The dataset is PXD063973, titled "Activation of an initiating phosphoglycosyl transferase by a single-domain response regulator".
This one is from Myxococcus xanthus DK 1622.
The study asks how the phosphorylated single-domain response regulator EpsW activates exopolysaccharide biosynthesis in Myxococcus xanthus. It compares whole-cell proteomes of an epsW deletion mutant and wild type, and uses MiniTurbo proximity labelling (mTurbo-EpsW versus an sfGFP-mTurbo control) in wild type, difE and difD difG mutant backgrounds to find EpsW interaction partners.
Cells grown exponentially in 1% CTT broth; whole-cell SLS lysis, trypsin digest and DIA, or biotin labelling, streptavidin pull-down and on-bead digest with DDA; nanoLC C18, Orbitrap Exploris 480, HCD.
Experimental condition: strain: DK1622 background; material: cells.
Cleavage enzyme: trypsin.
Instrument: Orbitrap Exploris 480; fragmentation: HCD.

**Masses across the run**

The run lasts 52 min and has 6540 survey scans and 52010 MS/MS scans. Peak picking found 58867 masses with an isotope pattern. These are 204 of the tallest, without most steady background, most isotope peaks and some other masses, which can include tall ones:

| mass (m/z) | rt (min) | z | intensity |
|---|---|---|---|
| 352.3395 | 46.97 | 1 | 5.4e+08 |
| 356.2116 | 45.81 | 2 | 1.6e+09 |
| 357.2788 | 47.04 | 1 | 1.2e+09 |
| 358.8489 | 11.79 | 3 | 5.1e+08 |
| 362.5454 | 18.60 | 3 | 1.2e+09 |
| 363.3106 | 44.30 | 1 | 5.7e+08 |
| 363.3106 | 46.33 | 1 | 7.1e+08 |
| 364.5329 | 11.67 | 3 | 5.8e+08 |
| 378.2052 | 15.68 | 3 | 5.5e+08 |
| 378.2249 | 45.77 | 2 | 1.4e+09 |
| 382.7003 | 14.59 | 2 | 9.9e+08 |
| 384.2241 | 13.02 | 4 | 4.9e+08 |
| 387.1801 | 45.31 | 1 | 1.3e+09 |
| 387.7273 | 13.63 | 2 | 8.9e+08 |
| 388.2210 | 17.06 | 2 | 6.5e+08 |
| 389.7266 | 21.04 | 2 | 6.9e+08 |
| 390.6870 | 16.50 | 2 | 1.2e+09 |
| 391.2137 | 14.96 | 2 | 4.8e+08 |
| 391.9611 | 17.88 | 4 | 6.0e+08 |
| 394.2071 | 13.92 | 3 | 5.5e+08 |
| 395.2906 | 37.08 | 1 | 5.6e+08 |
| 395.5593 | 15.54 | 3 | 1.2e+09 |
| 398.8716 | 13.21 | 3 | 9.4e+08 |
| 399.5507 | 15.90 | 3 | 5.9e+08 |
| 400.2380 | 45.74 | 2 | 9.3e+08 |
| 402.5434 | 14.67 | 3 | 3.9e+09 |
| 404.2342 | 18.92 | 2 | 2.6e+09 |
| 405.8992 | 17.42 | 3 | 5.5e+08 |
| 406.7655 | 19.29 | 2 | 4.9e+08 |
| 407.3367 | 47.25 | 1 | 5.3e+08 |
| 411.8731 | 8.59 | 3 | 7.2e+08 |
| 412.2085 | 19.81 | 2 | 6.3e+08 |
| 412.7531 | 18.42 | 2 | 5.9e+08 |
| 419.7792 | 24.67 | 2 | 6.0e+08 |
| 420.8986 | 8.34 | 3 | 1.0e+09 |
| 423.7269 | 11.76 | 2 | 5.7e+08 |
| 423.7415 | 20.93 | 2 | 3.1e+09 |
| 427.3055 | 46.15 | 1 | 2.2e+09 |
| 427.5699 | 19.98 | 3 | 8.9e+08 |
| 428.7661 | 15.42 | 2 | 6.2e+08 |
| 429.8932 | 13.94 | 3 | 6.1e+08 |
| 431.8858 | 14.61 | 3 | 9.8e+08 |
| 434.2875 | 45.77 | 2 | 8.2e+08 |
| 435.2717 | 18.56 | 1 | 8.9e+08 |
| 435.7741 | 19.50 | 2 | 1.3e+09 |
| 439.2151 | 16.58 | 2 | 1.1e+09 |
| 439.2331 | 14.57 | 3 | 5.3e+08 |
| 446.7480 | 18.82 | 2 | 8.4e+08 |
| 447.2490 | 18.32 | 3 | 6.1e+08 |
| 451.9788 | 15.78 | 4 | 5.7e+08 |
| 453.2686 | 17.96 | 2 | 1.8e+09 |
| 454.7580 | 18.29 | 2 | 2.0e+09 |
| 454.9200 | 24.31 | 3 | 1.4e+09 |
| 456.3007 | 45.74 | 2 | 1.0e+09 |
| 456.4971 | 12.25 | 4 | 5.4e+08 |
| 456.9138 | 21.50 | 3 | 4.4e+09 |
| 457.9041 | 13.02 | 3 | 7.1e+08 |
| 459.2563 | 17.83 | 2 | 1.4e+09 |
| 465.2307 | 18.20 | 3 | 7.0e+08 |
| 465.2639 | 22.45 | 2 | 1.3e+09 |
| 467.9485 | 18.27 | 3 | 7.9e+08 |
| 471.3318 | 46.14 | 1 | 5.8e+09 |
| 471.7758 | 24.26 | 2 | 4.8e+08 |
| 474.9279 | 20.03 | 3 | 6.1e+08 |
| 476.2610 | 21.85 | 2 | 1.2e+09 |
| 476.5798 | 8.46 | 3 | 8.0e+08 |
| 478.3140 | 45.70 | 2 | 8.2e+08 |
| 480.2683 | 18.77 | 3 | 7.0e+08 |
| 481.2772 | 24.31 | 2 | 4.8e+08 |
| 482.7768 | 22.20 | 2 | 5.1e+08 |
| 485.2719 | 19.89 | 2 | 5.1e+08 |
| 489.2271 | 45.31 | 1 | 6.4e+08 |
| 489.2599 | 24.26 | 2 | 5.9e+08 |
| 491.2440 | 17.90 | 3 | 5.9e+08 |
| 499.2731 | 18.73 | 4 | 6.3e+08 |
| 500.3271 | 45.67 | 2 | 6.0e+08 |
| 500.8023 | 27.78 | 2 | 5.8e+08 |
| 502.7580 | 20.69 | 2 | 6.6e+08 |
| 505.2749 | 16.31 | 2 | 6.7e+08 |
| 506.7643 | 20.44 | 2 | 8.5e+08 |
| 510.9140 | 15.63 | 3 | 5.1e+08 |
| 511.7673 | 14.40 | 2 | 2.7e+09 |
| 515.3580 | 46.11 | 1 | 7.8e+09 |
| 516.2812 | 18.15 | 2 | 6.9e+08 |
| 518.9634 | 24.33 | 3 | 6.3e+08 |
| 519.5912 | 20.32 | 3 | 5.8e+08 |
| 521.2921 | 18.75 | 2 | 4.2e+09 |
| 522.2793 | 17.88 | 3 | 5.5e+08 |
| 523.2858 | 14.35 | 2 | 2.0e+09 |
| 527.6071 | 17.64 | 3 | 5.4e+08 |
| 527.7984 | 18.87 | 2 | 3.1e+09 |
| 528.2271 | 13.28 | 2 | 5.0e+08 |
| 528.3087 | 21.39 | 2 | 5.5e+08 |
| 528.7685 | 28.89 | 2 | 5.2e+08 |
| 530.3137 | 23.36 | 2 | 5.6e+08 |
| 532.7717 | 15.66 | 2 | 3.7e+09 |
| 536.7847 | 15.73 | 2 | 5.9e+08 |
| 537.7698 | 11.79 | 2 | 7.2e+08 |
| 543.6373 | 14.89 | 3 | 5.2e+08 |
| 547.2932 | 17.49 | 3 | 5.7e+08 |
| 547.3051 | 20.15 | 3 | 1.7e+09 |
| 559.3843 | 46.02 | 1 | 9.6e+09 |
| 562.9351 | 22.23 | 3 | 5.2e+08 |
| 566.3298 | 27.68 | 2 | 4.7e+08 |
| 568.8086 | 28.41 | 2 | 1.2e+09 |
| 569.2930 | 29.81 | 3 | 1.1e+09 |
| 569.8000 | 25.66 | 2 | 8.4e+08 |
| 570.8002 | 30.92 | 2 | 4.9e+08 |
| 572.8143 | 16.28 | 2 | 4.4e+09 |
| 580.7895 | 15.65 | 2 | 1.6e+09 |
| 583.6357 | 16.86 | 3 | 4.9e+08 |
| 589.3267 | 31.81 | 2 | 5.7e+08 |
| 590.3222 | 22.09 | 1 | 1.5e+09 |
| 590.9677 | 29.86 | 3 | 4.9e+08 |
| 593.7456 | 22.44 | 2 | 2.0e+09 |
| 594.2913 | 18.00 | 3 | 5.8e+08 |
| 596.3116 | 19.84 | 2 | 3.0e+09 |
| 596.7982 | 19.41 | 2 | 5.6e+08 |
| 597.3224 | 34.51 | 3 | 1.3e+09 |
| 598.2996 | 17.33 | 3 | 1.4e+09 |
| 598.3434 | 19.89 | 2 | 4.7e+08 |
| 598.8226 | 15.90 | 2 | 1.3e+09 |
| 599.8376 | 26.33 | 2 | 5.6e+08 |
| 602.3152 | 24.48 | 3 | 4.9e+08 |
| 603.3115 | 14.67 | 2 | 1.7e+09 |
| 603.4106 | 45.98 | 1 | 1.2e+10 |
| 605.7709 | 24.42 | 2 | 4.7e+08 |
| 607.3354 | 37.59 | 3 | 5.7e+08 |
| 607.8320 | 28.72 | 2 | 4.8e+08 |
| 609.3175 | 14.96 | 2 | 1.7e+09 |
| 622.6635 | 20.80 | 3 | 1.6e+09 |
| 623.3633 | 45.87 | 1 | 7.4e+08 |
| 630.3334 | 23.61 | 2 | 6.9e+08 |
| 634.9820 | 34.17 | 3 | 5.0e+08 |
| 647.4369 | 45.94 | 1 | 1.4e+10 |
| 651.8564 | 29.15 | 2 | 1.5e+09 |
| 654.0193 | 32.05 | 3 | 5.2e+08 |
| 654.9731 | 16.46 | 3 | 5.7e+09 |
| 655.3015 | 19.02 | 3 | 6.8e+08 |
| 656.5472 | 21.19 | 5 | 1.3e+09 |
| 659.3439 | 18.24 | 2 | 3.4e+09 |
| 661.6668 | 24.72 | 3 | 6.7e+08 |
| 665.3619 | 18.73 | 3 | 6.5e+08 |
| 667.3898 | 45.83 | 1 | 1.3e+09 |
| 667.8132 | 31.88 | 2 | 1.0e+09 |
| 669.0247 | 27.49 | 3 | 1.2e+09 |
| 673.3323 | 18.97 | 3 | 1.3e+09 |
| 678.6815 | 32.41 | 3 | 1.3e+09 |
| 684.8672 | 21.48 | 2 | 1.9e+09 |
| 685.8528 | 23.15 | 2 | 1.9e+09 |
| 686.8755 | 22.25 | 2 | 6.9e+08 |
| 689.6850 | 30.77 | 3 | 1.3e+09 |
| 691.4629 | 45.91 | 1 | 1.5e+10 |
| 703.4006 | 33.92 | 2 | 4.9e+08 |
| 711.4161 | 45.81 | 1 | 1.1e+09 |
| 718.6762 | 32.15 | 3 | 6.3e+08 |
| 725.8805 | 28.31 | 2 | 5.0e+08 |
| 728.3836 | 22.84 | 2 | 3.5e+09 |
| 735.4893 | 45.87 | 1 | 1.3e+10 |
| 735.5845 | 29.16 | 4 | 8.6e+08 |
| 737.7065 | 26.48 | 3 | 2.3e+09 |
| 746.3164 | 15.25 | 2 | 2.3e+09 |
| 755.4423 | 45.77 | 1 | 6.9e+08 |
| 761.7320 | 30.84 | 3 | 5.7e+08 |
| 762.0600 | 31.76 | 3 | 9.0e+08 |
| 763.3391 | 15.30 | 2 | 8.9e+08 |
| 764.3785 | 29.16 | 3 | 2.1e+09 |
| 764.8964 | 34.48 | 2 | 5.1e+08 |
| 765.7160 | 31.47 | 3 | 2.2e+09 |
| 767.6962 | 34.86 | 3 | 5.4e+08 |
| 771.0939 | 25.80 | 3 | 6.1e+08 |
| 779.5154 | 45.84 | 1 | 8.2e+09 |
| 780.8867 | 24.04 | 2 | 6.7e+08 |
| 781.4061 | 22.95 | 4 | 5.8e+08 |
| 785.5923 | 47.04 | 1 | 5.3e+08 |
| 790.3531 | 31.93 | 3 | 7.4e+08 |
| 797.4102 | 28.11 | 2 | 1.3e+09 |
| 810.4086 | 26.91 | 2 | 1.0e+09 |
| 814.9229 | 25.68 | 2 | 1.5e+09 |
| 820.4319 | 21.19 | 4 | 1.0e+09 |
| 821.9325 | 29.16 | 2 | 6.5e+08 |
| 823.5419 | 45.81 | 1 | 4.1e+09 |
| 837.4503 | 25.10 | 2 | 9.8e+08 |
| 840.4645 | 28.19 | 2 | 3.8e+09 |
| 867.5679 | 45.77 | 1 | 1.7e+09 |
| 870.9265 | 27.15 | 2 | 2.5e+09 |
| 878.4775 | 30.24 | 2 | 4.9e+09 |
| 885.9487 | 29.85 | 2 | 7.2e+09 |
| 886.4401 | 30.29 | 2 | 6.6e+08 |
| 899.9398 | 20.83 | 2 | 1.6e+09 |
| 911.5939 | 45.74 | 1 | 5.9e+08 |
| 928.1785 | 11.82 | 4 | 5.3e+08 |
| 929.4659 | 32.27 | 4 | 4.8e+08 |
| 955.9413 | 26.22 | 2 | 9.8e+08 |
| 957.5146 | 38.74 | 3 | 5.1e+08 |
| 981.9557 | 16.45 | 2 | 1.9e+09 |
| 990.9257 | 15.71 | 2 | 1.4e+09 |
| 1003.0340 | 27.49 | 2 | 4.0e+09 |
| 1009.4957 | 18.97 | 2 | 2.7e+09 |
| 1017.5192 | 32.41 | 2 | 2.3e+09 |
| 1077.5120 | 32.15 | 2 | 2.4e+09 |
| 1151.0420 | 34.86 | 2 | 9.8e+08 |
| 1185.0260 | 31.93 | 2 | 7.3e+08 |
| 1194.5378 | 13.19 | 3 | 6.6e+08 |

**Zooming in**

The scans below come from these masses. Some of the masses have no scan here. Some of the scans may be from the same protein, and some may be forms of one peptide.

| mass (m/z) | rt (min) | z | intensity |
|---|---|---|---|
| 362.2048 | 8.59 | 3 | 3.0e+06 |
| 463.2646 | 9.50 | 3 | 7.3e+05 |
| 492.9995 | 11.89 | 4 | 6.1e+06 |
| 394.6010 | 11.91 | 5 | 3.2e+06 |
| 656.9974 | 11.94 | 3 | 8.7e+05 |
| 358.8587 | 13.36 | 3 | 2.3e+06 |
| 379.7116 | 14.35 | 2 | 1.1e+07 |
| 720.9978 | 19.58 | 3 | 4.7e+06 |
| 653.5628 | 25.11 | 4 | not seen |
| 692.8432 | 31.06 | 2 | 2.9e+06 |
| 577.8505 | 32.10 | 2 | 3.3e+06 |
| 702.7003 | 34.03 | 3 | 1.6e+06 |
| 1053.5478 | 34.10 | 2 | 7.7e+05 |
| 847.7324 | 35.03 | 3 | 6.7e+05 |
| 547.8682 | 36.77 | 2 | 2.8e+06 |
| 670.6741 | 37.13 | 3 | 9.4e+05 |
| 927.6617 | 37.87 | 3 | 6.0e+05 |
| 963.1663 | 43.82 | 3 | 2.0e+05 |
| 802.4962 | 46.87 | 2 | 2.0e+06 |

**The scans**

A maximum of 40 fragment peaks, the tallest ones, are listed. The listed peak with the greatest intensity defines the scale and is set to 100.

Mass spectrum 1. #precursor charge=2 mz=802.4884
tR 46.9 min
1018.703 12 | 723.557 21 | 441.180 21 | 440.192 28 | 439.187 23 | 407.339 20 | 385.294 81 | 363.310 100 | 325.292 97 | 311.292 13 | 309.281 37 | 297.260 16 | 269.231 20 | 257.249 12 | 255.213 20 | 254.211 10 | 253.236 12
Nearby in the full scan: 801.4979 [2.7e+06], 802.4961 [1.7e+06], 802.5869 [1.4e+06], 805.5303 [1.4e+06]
Hits: unknown

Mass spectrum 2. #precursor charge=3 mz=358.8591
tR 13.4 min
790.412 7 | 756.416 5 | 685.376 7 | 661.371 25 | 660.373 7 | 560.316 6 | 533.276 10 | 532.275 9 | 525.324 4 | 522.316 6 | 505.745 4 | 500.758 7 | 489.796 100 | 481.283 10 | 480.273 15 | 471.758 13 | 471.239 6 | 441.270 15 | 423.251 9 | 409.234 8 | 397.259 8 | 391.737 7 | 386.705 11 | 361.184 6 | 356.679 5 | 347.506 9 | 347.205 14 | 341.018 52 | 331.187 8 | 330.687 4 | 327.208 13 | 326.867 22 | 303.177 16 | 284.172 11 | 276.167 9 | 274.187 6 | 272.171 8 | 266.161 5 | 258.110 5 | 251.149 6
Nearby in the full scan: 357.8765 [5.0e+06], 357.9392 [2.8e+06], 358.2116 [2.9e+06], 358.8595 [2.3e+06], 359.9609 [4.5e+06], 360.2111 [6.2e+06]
Hits:
#1 GQVETYLHK 98%
From: Tol-pal system protein YbgF (ygbF, Q1D227)
Annotation:
- y2-H2O, 266.161
- y2, 284.172
- y5^2, 331.187
- y6-H2O^2, 386.705
- y3, 397.259
- y8-NH3^2, 500.758
- y4, 560.316
- y5, 661.371
- y6, 790.412

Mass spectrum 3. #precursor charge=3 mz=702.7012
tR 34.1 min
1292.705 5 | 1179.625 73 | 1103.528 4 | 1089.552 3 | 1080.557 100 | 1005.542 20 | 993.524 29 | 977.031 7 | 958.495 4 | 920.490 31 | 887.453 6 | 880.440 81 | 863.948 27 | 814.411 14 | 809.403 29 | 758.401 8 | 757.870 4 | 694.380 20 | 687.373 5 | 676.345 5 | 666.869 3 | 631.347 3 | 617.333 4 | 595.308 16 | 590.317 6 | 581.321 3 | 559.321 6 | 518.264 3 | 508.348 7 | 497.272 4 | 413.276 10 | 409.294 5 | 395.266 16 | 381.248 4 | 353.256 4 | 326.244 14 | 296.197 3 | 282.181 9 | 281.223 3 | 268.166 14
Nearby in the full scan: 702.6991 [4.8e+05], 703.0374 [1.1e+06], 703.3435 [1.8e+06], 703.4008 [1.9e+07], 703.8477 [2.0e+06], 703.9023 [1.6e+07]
Hits:
#1 APEPPPTPLTFAEAQAELAR 90%
From: General secretory system II protein E, N-terminal domain protein (MXAN_4436, Q1D416)
Annotation:
- y5, 559.321
- y11-NH3^2, 595.308
- y6, 687.373
- y7, 758.401
- y8, 887.453
- y9, 958.495
Apparently also in the isolation window: LLVSIADVGEYVK (2+, m/z 703.40): b3 326.244, b4 413.276, y7 809.403, y8 880.440, y9 993.524, y10 1080.557, y11 1179.625, y12 1292.705

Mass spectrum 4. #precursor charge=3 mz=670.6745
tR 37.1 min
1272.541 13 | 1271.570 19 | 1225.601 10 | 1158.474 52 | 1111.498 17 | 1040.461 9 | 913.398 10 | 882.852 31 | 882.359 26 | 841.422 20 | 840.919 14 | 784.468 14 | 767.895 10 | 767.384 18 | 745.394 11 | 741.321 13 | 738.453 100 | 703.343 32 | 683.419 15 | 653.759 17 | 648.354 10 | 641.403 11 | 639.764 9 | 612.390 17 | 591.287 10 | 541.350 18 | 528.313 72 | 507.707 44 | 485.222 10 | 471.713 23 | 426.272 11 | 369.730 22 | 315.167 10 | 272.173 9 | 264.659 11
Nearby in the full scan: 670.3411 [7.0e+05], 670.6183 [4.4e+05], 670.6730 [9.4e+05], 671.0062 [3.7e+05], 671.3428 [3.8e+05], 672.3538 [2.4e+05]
Hits: not identified
A peptide near this m/z would explain some peaks: HFTPEELDAALTAAGLVPR (3+, m/z 670.02): y2 272.173, y5 541.350, y7 683.419, b6 741.321, y8 784.468, b9 1040.461

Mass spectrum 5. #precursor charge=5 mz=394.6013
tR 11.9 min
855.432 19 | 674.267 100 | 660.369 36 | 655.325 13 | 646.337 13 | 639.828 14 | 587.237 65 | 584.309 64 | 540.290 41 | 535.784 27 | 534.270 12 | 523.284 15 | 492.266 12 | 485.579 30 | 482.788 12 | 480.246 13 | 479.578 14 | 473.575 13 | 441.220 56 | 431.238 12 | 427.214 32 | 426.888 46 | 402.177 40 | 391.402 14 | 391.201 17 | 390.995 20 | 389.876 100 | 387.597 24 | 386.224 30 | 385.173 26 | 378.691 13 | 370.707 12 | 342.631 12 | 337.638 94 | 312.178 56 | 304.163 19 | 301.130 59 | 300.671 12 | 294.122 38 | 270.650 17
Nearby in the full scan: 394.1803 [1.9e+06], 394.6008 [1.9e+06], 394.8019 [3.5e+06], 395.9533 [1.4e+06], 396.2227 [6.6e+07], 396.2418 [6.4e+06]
Hits:
#1 YHTLGTEPSKDTVVHER 99%
From: prolyl oligopeptidase (pep, Q1DAS8)
Annotation:
- y4^2, 270.650
- b2, 301.130
- y2, 304.163
- y6^2, 370.707
- internal GTEP, 385.173
- y10^3, 389.876
- parent-H2O^5, 390.995
- parent-NH3^5, 391.201
- parent-NH3^5 13C, 391.402
- b3, 402.177
- y3, 441.220
- y13^3, 485.579
- y8^2, 492.266
- y9^2, 535.784
- y4, 540.290
- y10^2, 584.309
- y11-H2O^2, 639.828
- b6-H2O, 655.325
- y7, 855.432

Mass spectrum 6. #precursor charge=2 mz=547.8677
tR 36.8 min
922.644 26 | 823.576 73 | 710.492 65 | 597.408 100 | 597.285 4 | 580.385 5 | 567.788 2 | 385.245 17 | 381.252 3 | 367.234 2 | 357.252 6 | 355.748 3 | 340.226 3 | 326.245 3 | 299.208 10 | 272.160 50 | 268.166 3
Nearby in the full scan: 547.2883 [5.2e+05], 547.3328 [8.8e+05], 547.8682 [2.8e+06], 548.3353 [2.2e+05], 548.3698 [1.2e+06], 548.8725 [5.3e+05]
Hits:
#1 TAVILPLLVR 90%
From: General secretory system II protein E, N-terminal domain protein (MXAN_4436, Q1D416)
Annotation:
- b3, 272.160
- y5^2, 299.208
- internal VIL, 326.245
- y6^2, 355.748
- a4, 357.252
- b4-H2O, 367.234
- b4, 385.245
- y5-NH3, 580.385
- y5, 597.408
- y6, 710.492
- y7, 823.576
- y8, 922.644

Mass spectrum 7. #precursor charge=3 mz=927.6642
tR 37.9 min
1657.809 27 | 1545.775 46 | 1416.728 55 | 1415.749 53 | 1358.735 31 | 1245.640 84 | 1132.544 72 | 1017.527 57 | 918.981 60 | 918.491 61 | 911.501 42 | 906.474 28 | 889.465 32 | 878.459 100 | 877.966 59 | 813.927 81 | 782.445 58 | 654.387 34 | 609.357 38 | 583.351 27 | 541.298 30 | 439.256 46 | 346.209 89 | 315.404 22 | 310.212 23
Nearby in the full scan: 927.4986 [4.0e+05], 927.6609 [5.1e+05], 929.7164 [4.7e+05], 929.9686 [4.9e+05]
Hits: not identified

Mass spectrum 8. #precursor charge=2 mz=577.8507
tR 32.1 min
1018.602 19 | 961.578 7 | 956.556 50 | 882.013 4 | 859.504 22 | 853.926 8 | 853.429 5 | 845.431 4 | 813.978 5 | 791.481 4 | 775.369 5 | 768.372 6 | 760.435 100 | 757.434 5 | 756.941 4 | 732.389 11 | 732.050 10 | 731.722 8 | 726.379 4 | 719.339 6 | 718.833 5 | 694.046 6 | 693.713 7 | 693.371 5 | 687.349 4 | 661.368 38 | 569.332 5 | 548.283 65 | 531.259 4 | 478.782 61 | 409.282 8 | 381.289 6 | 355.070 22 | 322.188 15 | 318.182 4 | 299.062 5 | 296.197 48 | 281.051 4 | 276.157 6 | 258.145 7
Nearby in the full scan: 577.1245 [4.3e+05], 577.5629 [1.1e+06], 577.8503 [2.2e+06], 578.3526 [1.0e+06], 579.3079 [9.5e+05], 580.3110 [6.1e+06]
Hits:
#1 VVPVVIPEFR 99%
From: General secretory system II protein E, N-terminal domain protein (MXAN_4436, Q1D416)
Annotation:
- b3, 296.197
- y2, 322.188
- internal PVVI, 409.282
- y8^2, 478.782
- y4-NH3, 531.259
- y4, 548.283
- parent-NH3^2, 569.332
- y5, 661.368
- y6, 760.435
- y7, 859.504
- y8, 956.556

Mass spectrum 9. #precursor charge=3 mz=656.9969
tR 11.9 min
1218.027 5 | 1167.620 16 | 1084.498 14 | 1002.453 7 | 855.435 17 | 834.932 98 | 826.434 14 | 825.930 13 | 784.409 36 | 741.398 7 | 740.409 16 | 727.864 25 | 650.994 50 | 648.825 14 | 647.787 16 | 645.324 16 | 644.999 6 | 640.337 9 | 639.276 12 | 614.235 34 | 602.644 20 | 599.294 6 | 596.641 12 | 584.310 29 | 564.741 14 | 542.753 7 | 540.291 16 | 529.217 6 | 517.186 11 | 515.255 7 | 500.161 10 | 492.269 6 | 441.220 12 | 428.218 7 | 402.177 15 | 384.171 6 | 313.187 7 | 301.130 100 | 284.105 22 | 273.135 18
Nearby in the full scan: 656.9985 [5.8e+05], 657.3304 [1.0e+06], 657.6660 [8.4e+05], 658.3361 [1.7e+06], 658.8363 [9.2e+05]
The same neutral mass as scan 5, in a different charge state and at about the same time. Shared peaks include that scan's b2, b3, y3, y4, y7, y8^2 and y10^2.
Hits:
#1 YHTLGTEPSKDTVVHER 99%
From: prolyl oligopeptidase (pep, Q1DAS8)
Annotation:
- a2, 273.135
- b2, 301.130
- internal PSK, 313.187
- b3-H2O, 384.171
- b3, 402.177
- y7^2, 428.218
- y3, 441.220
- y8^2, 492.269
- b4, 515.255
- y4, 540.291
- y10^2, 584.310
- y16^3, 602.644
- y11^2, 648.825
- parent-H2O^3, 650.994
- y13^2, 727.864
- y6, 740.409
- y14^2, 784.409
- y15-H2O^2, 825.930
- y15-NH3^2, 826.434
- y15^2, 834.932
- y7, 855.435
- y10, 1167.620

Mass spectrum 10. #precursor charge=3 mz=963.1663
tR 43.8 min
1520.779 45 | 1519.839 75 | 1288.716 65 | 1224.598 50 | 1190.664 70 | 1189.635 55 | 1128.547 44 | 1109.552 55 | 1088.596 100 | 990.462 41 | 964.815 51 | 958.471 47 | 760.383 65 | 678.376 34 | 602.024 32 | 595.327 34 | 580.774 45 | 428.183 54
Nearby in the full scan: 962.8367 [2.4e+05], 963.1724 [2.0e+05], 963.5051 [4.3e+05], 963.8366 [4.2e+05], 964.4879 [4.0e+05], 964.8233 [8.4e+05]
Hits:
#1 TYYAPNNATLIFTGAVTPAEIFALAEK with an M+1 precursor 25%
#2 TYYAPN[Deamidated]NATLIFTGAVTPAEIFALAEK 15%
#3 TYYAPNN[Deamidated]ATLIFTGAVTPAEIFALAEK 15%
Deamidation and a 13C precursor both add about 1 Da.
From: Peptidase, M16 (Pitrilysin) family (MXAN_0791, Q1DE69), if the peptide is right
Annotation, assuming the first:
- b3, 428.183
- y11^2, 595.327
- y6, 678.376
- y10, 1088.596
- y11, 1189.635
- y12, 1288.716

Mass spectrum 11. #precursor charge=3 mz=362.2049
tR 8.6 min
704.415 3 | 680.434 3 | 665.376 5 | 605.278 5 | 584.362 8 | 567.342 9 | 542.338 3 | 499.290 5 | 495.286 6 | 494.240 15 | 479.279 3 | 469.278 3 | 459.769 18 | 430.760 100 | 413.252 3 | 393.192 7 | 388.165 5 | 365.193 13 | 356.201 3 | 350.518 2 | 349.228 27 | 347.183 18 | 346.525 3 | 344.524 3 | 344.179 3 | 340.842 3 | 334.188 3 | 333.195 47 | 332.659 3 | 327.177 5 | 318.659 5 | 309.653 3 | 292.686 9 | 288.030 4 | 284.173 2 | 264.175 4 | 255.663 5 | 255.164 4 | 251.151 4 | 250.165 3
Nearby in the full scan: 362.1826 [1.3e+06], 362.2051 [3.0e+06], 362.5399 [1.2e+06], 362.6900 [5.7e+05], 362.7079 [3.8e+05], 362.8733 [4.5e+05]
Hits:
#1 SHYIGPVRR 99%
From: General secretory system II protein E, N-terminal domain protein (MXAN_4436, Q1D416)
Annotation:
- y4-NH3^2, 255.663
- y4^2, 264.175
- y5-NH3^2, 284.173
- y5^2, 292.686
- y8^3, 333.195
- y6^2, 349.228
- parent-H2O^3, 356.201
- b3, 388.165
- y7^2, 430.760
- y8^2, 499.290
- y5-NH3, 567.342
- y5, 584.362

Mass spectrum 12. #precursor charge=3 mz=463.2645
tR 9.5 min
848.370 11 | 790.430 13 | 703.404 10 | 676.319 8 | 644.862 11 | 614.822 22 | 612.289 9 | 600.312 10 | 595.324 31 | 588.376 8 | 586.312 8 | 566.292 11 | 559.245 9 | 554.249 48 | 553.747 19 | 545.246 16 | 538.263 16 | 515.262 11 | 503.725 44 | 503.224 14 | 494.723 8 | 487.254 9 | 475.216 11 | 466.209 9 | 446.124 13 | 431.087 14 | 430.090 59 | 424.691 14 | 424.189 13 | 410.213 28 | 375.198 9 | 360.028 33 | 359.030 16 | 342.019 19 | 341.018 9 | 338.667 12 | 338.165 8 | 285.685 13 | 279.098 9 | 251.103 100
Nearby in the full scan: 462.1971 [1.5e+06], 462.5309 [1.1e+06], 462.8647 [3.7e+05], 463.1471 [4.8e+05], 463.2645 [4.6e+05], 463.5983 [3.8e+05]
Hits:
#1 VVKDGVSDAELKK 90%
From: Peptidase, M16 (Pitrilysin) family (MXAN_0791, Q1DE69)
Annotation:
- y5-H2O^2, 285.685
- y11-H2O^2, 586.312
- y5, 588.376
- y11^2, 595.324
- y12^2, 644.862
- y6, 703.404
- y7, 790.430

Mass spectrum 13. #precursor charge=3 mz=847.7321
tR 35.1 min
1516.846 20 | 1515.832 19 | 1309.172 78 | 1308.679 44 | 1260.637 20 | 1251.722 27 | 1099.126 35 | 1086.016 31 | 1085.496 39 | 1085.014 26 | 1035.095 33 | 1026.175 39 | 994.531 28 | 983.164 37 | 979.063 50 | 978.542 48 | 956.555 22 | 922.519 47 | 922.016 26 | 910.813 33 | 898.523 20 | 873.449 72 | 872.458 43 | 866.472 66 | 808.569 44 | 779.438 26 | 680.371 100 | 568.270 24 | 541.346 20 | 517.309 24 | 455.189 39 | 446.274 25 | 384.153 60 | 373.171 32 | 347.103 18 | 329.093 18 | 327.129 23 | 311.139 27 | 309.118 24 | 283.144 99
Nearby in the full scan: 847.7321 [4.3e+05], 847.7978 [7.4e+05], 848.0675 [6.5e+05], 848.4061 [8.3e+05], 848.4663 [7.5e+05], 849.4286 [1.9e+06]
Hits:
#1 AAETPPDLMSEEEFQSVYASALR 90%
From: General secretory system II protein E, N-terminal domain protein (MXAN_4436, Q1D416)
Annotation:
- b4, 373.171
- y4, 446.274
- y5, 517.309
- y6, 680.371
- y7, 779.438
- y8, 866.472
- y9, 994.531
- y19^2, 1085.014

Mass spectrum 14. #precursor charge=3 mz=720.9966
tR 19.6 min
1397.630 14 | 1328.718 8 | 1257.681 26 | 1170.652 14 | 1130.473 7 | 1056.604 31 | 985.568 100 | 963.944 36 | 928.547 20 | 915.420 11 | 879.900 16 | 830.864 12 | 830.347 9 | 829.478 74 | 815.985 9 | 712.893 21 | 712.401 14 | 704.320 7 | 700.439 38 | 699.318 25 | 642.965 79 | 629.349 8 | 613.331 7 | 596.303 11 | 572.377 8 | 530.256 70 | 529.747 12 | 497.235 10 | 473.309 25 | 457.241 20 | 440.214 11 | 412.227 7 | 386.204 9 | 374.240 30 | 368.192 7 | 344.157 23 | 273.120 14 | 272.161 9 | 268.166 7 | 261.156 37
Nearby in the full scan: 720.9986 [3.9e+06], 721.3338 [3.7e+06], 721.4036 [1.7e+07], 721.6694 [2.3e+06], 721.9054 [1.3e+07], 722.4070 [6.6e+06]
Hits:
#1 SFPAVNDVTGDERQDPREE 90%
From: TIGR04563 family protein (MXAN_4361, Q1D489)
Annotation:
- y8^2, 529.747
- y4, 530.256
- y17^3, 642.965
- y15^2, 879.900
- y16^2, 915.420
- y17^2, 963.944
Apparently also in the isolation window: IASNAGVEGAVVINK (2+, m/z 721.40): y2 261.156, b3 272.161, y3 374.240, b4 386.204, b5 457.241, y4 473.309, y5 572.377, b7 613.331, y7 700.439, y8 829.478, y9 928.547, y10 985.568, y11 1056.604, y12 1170.652, y13 1257.681, y14 1328.718

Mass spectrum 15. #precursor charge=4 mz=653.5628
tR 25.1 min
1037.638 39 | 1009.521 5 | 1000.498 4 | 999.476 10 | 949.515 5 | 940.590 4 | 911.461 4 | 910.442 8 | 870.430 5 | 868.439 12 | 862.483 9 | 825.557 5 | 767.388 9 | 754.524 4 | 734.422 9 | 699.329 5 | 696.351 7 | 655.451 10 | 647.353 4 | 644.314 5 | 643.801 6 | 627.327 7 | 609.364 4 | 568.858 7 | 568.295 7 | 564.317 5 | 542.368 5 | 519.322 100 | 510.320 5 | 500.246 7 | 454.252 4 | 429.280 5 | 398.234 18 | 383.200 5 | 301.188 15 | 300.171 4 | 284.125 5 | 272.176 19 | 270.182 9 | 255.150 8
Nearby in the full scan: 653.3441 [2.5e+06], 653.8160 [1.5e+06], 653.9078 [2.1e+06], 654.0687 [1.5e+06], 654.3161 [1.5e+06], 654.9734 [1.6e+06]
Hits:
#1 WLEDEKAPEVQTWMTAQNAHAR 90%
From: prolyl oligopeptidase (pep, Q1DAS8)
Annotation:
- a2, 272.176
- b2, 300.171
- y4, 454.252
- y9^2, 500.246
- y5, 568.295
- y11^2, 643.801
- y6, 696.351
- y12-NH3^2, 699.329
- y7, 767.388
- y8, 868.439
- y15^2, 870.430
- y9, 999.476
Apparently also in the isolation window: IGVPDAVLLKPGK (2+, m/z 653.91): b3 270.182, y3 301.188, y4 429.280, y5 542.368, y6 655.451, y8 825.557, y10 1037.638

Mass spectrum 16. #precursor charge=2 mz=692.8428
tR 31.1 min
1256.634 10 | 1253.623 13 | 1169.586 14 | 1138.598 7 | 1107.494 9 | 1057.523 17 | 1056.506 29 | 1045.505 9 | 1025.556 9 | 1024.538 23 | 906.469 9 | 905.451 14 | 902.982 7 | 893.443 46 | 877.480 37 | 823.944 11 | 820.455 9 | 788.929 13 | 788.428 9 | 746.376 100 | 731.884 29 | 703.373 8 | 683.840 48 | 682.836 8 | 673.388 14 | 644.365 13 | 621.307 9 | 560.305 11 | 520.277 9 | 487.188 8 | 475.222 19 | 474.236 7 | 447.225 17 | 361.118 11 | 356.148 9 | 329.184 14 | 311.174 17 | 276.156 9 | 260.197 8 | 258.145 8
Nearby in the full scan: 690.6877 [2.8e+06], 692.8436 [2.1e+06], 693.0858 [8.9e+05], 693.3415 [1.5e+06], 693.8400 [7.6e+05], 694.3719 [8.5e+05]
Hits:
#1 QSLYFPEEMLK 99%
From: TIGR04563 family protein (MXAN_4361, Q1D489)
Annotation:
- y2, 260.197
- b3-H2O, 311.174
- b3, 329.184
- y7^2, 447.225
- b4-H2O, 474.236
- b4-NH3, 475.222
- internal PEEM, 487.188
- y4, 520.277
- b5-H2O, 621.307
- parent-H2O^2, 683.840
- y6, 746.376
- y7, 893.443
- y8, 1056.506
- b9-H2O, 1107.494
- y9, 1169.586
- y10, 1256.634

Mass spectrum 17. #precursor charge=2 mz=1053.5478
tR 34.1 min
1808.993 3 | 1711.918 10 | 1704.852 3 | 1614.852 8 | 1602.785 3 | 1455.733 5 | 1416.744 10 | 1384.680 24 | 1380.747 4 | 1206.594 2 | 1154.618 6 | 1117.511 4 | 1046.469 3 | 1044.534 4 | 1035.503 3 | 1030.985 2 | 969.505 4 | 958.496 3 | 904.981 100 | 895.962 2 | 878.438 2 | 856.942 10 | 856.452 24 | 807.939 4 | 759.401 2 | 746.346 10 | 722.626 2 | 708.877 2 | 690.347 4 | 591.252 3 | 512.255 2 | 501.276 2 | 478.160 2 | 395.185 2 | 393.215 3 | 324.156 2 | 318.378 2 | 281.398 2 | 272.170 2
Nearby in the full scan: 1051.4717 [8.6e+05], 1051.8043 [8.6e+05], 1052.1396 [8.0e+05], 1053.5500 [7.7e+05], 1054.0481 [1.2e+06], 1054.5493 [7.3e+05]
Hits:
#1 APEPPPTPLTFAEAQAELAR 90%
From: General secretory system II protein E, N-terminal domain protein (MXAN_4436, Q1D416)
Annotation:
- internal PEP, 324.156
- internal PPPT, 393.215
- b7, 690.347
- y13^2, 708.877
- y14^2, 759.401
- y15^2, 807.939
- y16^2, 856.452
- y17-H2O^2, 895.962
- y17^2, 904.981
- y9, 958.496
- y18^2, 969.505
- parent-H2O^2, 1044.534
- y11, 1206.594
- y13, 1416.744
- y15, 1614.852
- y16, 1711.918

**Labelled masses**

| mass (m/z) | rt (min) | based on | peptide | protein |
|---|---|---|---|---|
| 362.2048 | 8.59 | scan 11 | SHYIGPVRR | General secretory system II protein E, N-terminal domain protein (Q1D416) |
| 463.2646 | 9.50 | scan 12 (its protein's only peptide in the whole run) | VVKDGVSDAELKK | Peptidase, M16 (Pitrilysin) family (Q1DE69) (rests on one peptide) |
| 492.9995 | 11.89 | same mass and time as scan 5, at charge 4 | YHTLGTEPSKDTVVHER | pep |
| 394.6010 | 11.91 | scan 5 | YHTLGTEPSKDTVVHER | pep |
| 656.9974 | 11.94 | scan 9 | YHTLGTEPSKDTVVHER | pep |
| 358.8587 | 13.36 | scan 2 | GQVETYLHK | ygbF |
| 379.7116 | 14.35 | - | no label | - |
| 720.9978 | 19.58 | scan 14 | SFPAVNDVTGDERQDPREE | TIGR04563 family protein (Q1D489) |
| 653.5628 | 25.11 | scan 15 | WLEDEKAPEVQTWMTAQNAHAR | pep |
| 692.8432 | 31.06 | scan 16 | QSLYFPEEMLK | TIGR04563 family protein (Q1D489) |
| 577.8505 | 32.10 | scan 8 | VVPVVIPEFR | General secretory system II protein E, N-terminal domain protein (Q1D416) |
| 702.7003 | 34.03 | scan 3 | APEPPPTPLTFAEAQAELAR | General secretory system II protein E, N-terminal domain protein (Q1D416) |
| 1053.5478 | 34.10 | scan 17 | APEPPPTPLTFAEAQAELAR | General secretory system II protein E, N-terminal domain protein (Q1D416) |
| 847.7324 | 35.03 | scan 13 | AAETPPDLMSEEEFQSVYASALR | General secretory system II protein E, N-terminal domain protein (Q1D416) |
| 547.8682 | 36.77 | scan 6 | TAVILPLLVR | General secretory system II protein E, N-terminal domain protein (Q1D416) |
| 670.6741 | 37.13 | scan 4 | no label | - |
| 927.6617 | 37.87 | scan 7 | no label | - |
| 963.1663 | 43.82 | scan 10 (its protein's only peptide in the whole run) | TYYAPNNATLIFTGAVTPAEIFALAEK with an M+1 precursor (only a guess) | Peptidase, M16 (Pitrilysin) family (Q1DE69), if the peptide is right (rests on one peptide) |
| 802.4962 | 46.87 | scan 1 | no label | - |

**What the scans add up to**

- Scans 3, 6, 8, 11, 13 and 17: 5 peptides of General secretory system II protein E, N-terminal domain protein (MXAN_4436, Q1D416). These scans cover residues 118-127, 165-187, 264-283, 351-359 and 377-386 of its 431 residues.
- Scans 5, 9 and 15: 2 peptides of prolyl oligopeptidase (pep, Q1DAS8). These scans cover residues 26-47 and 206-222 of its 689 residues.
- Scans 14 and 16: 2 peptides of TIGR04563 family protein (MXAN_4361, Q1D489). These scans cover residues 60-70 and 100-118 of its 118 residues.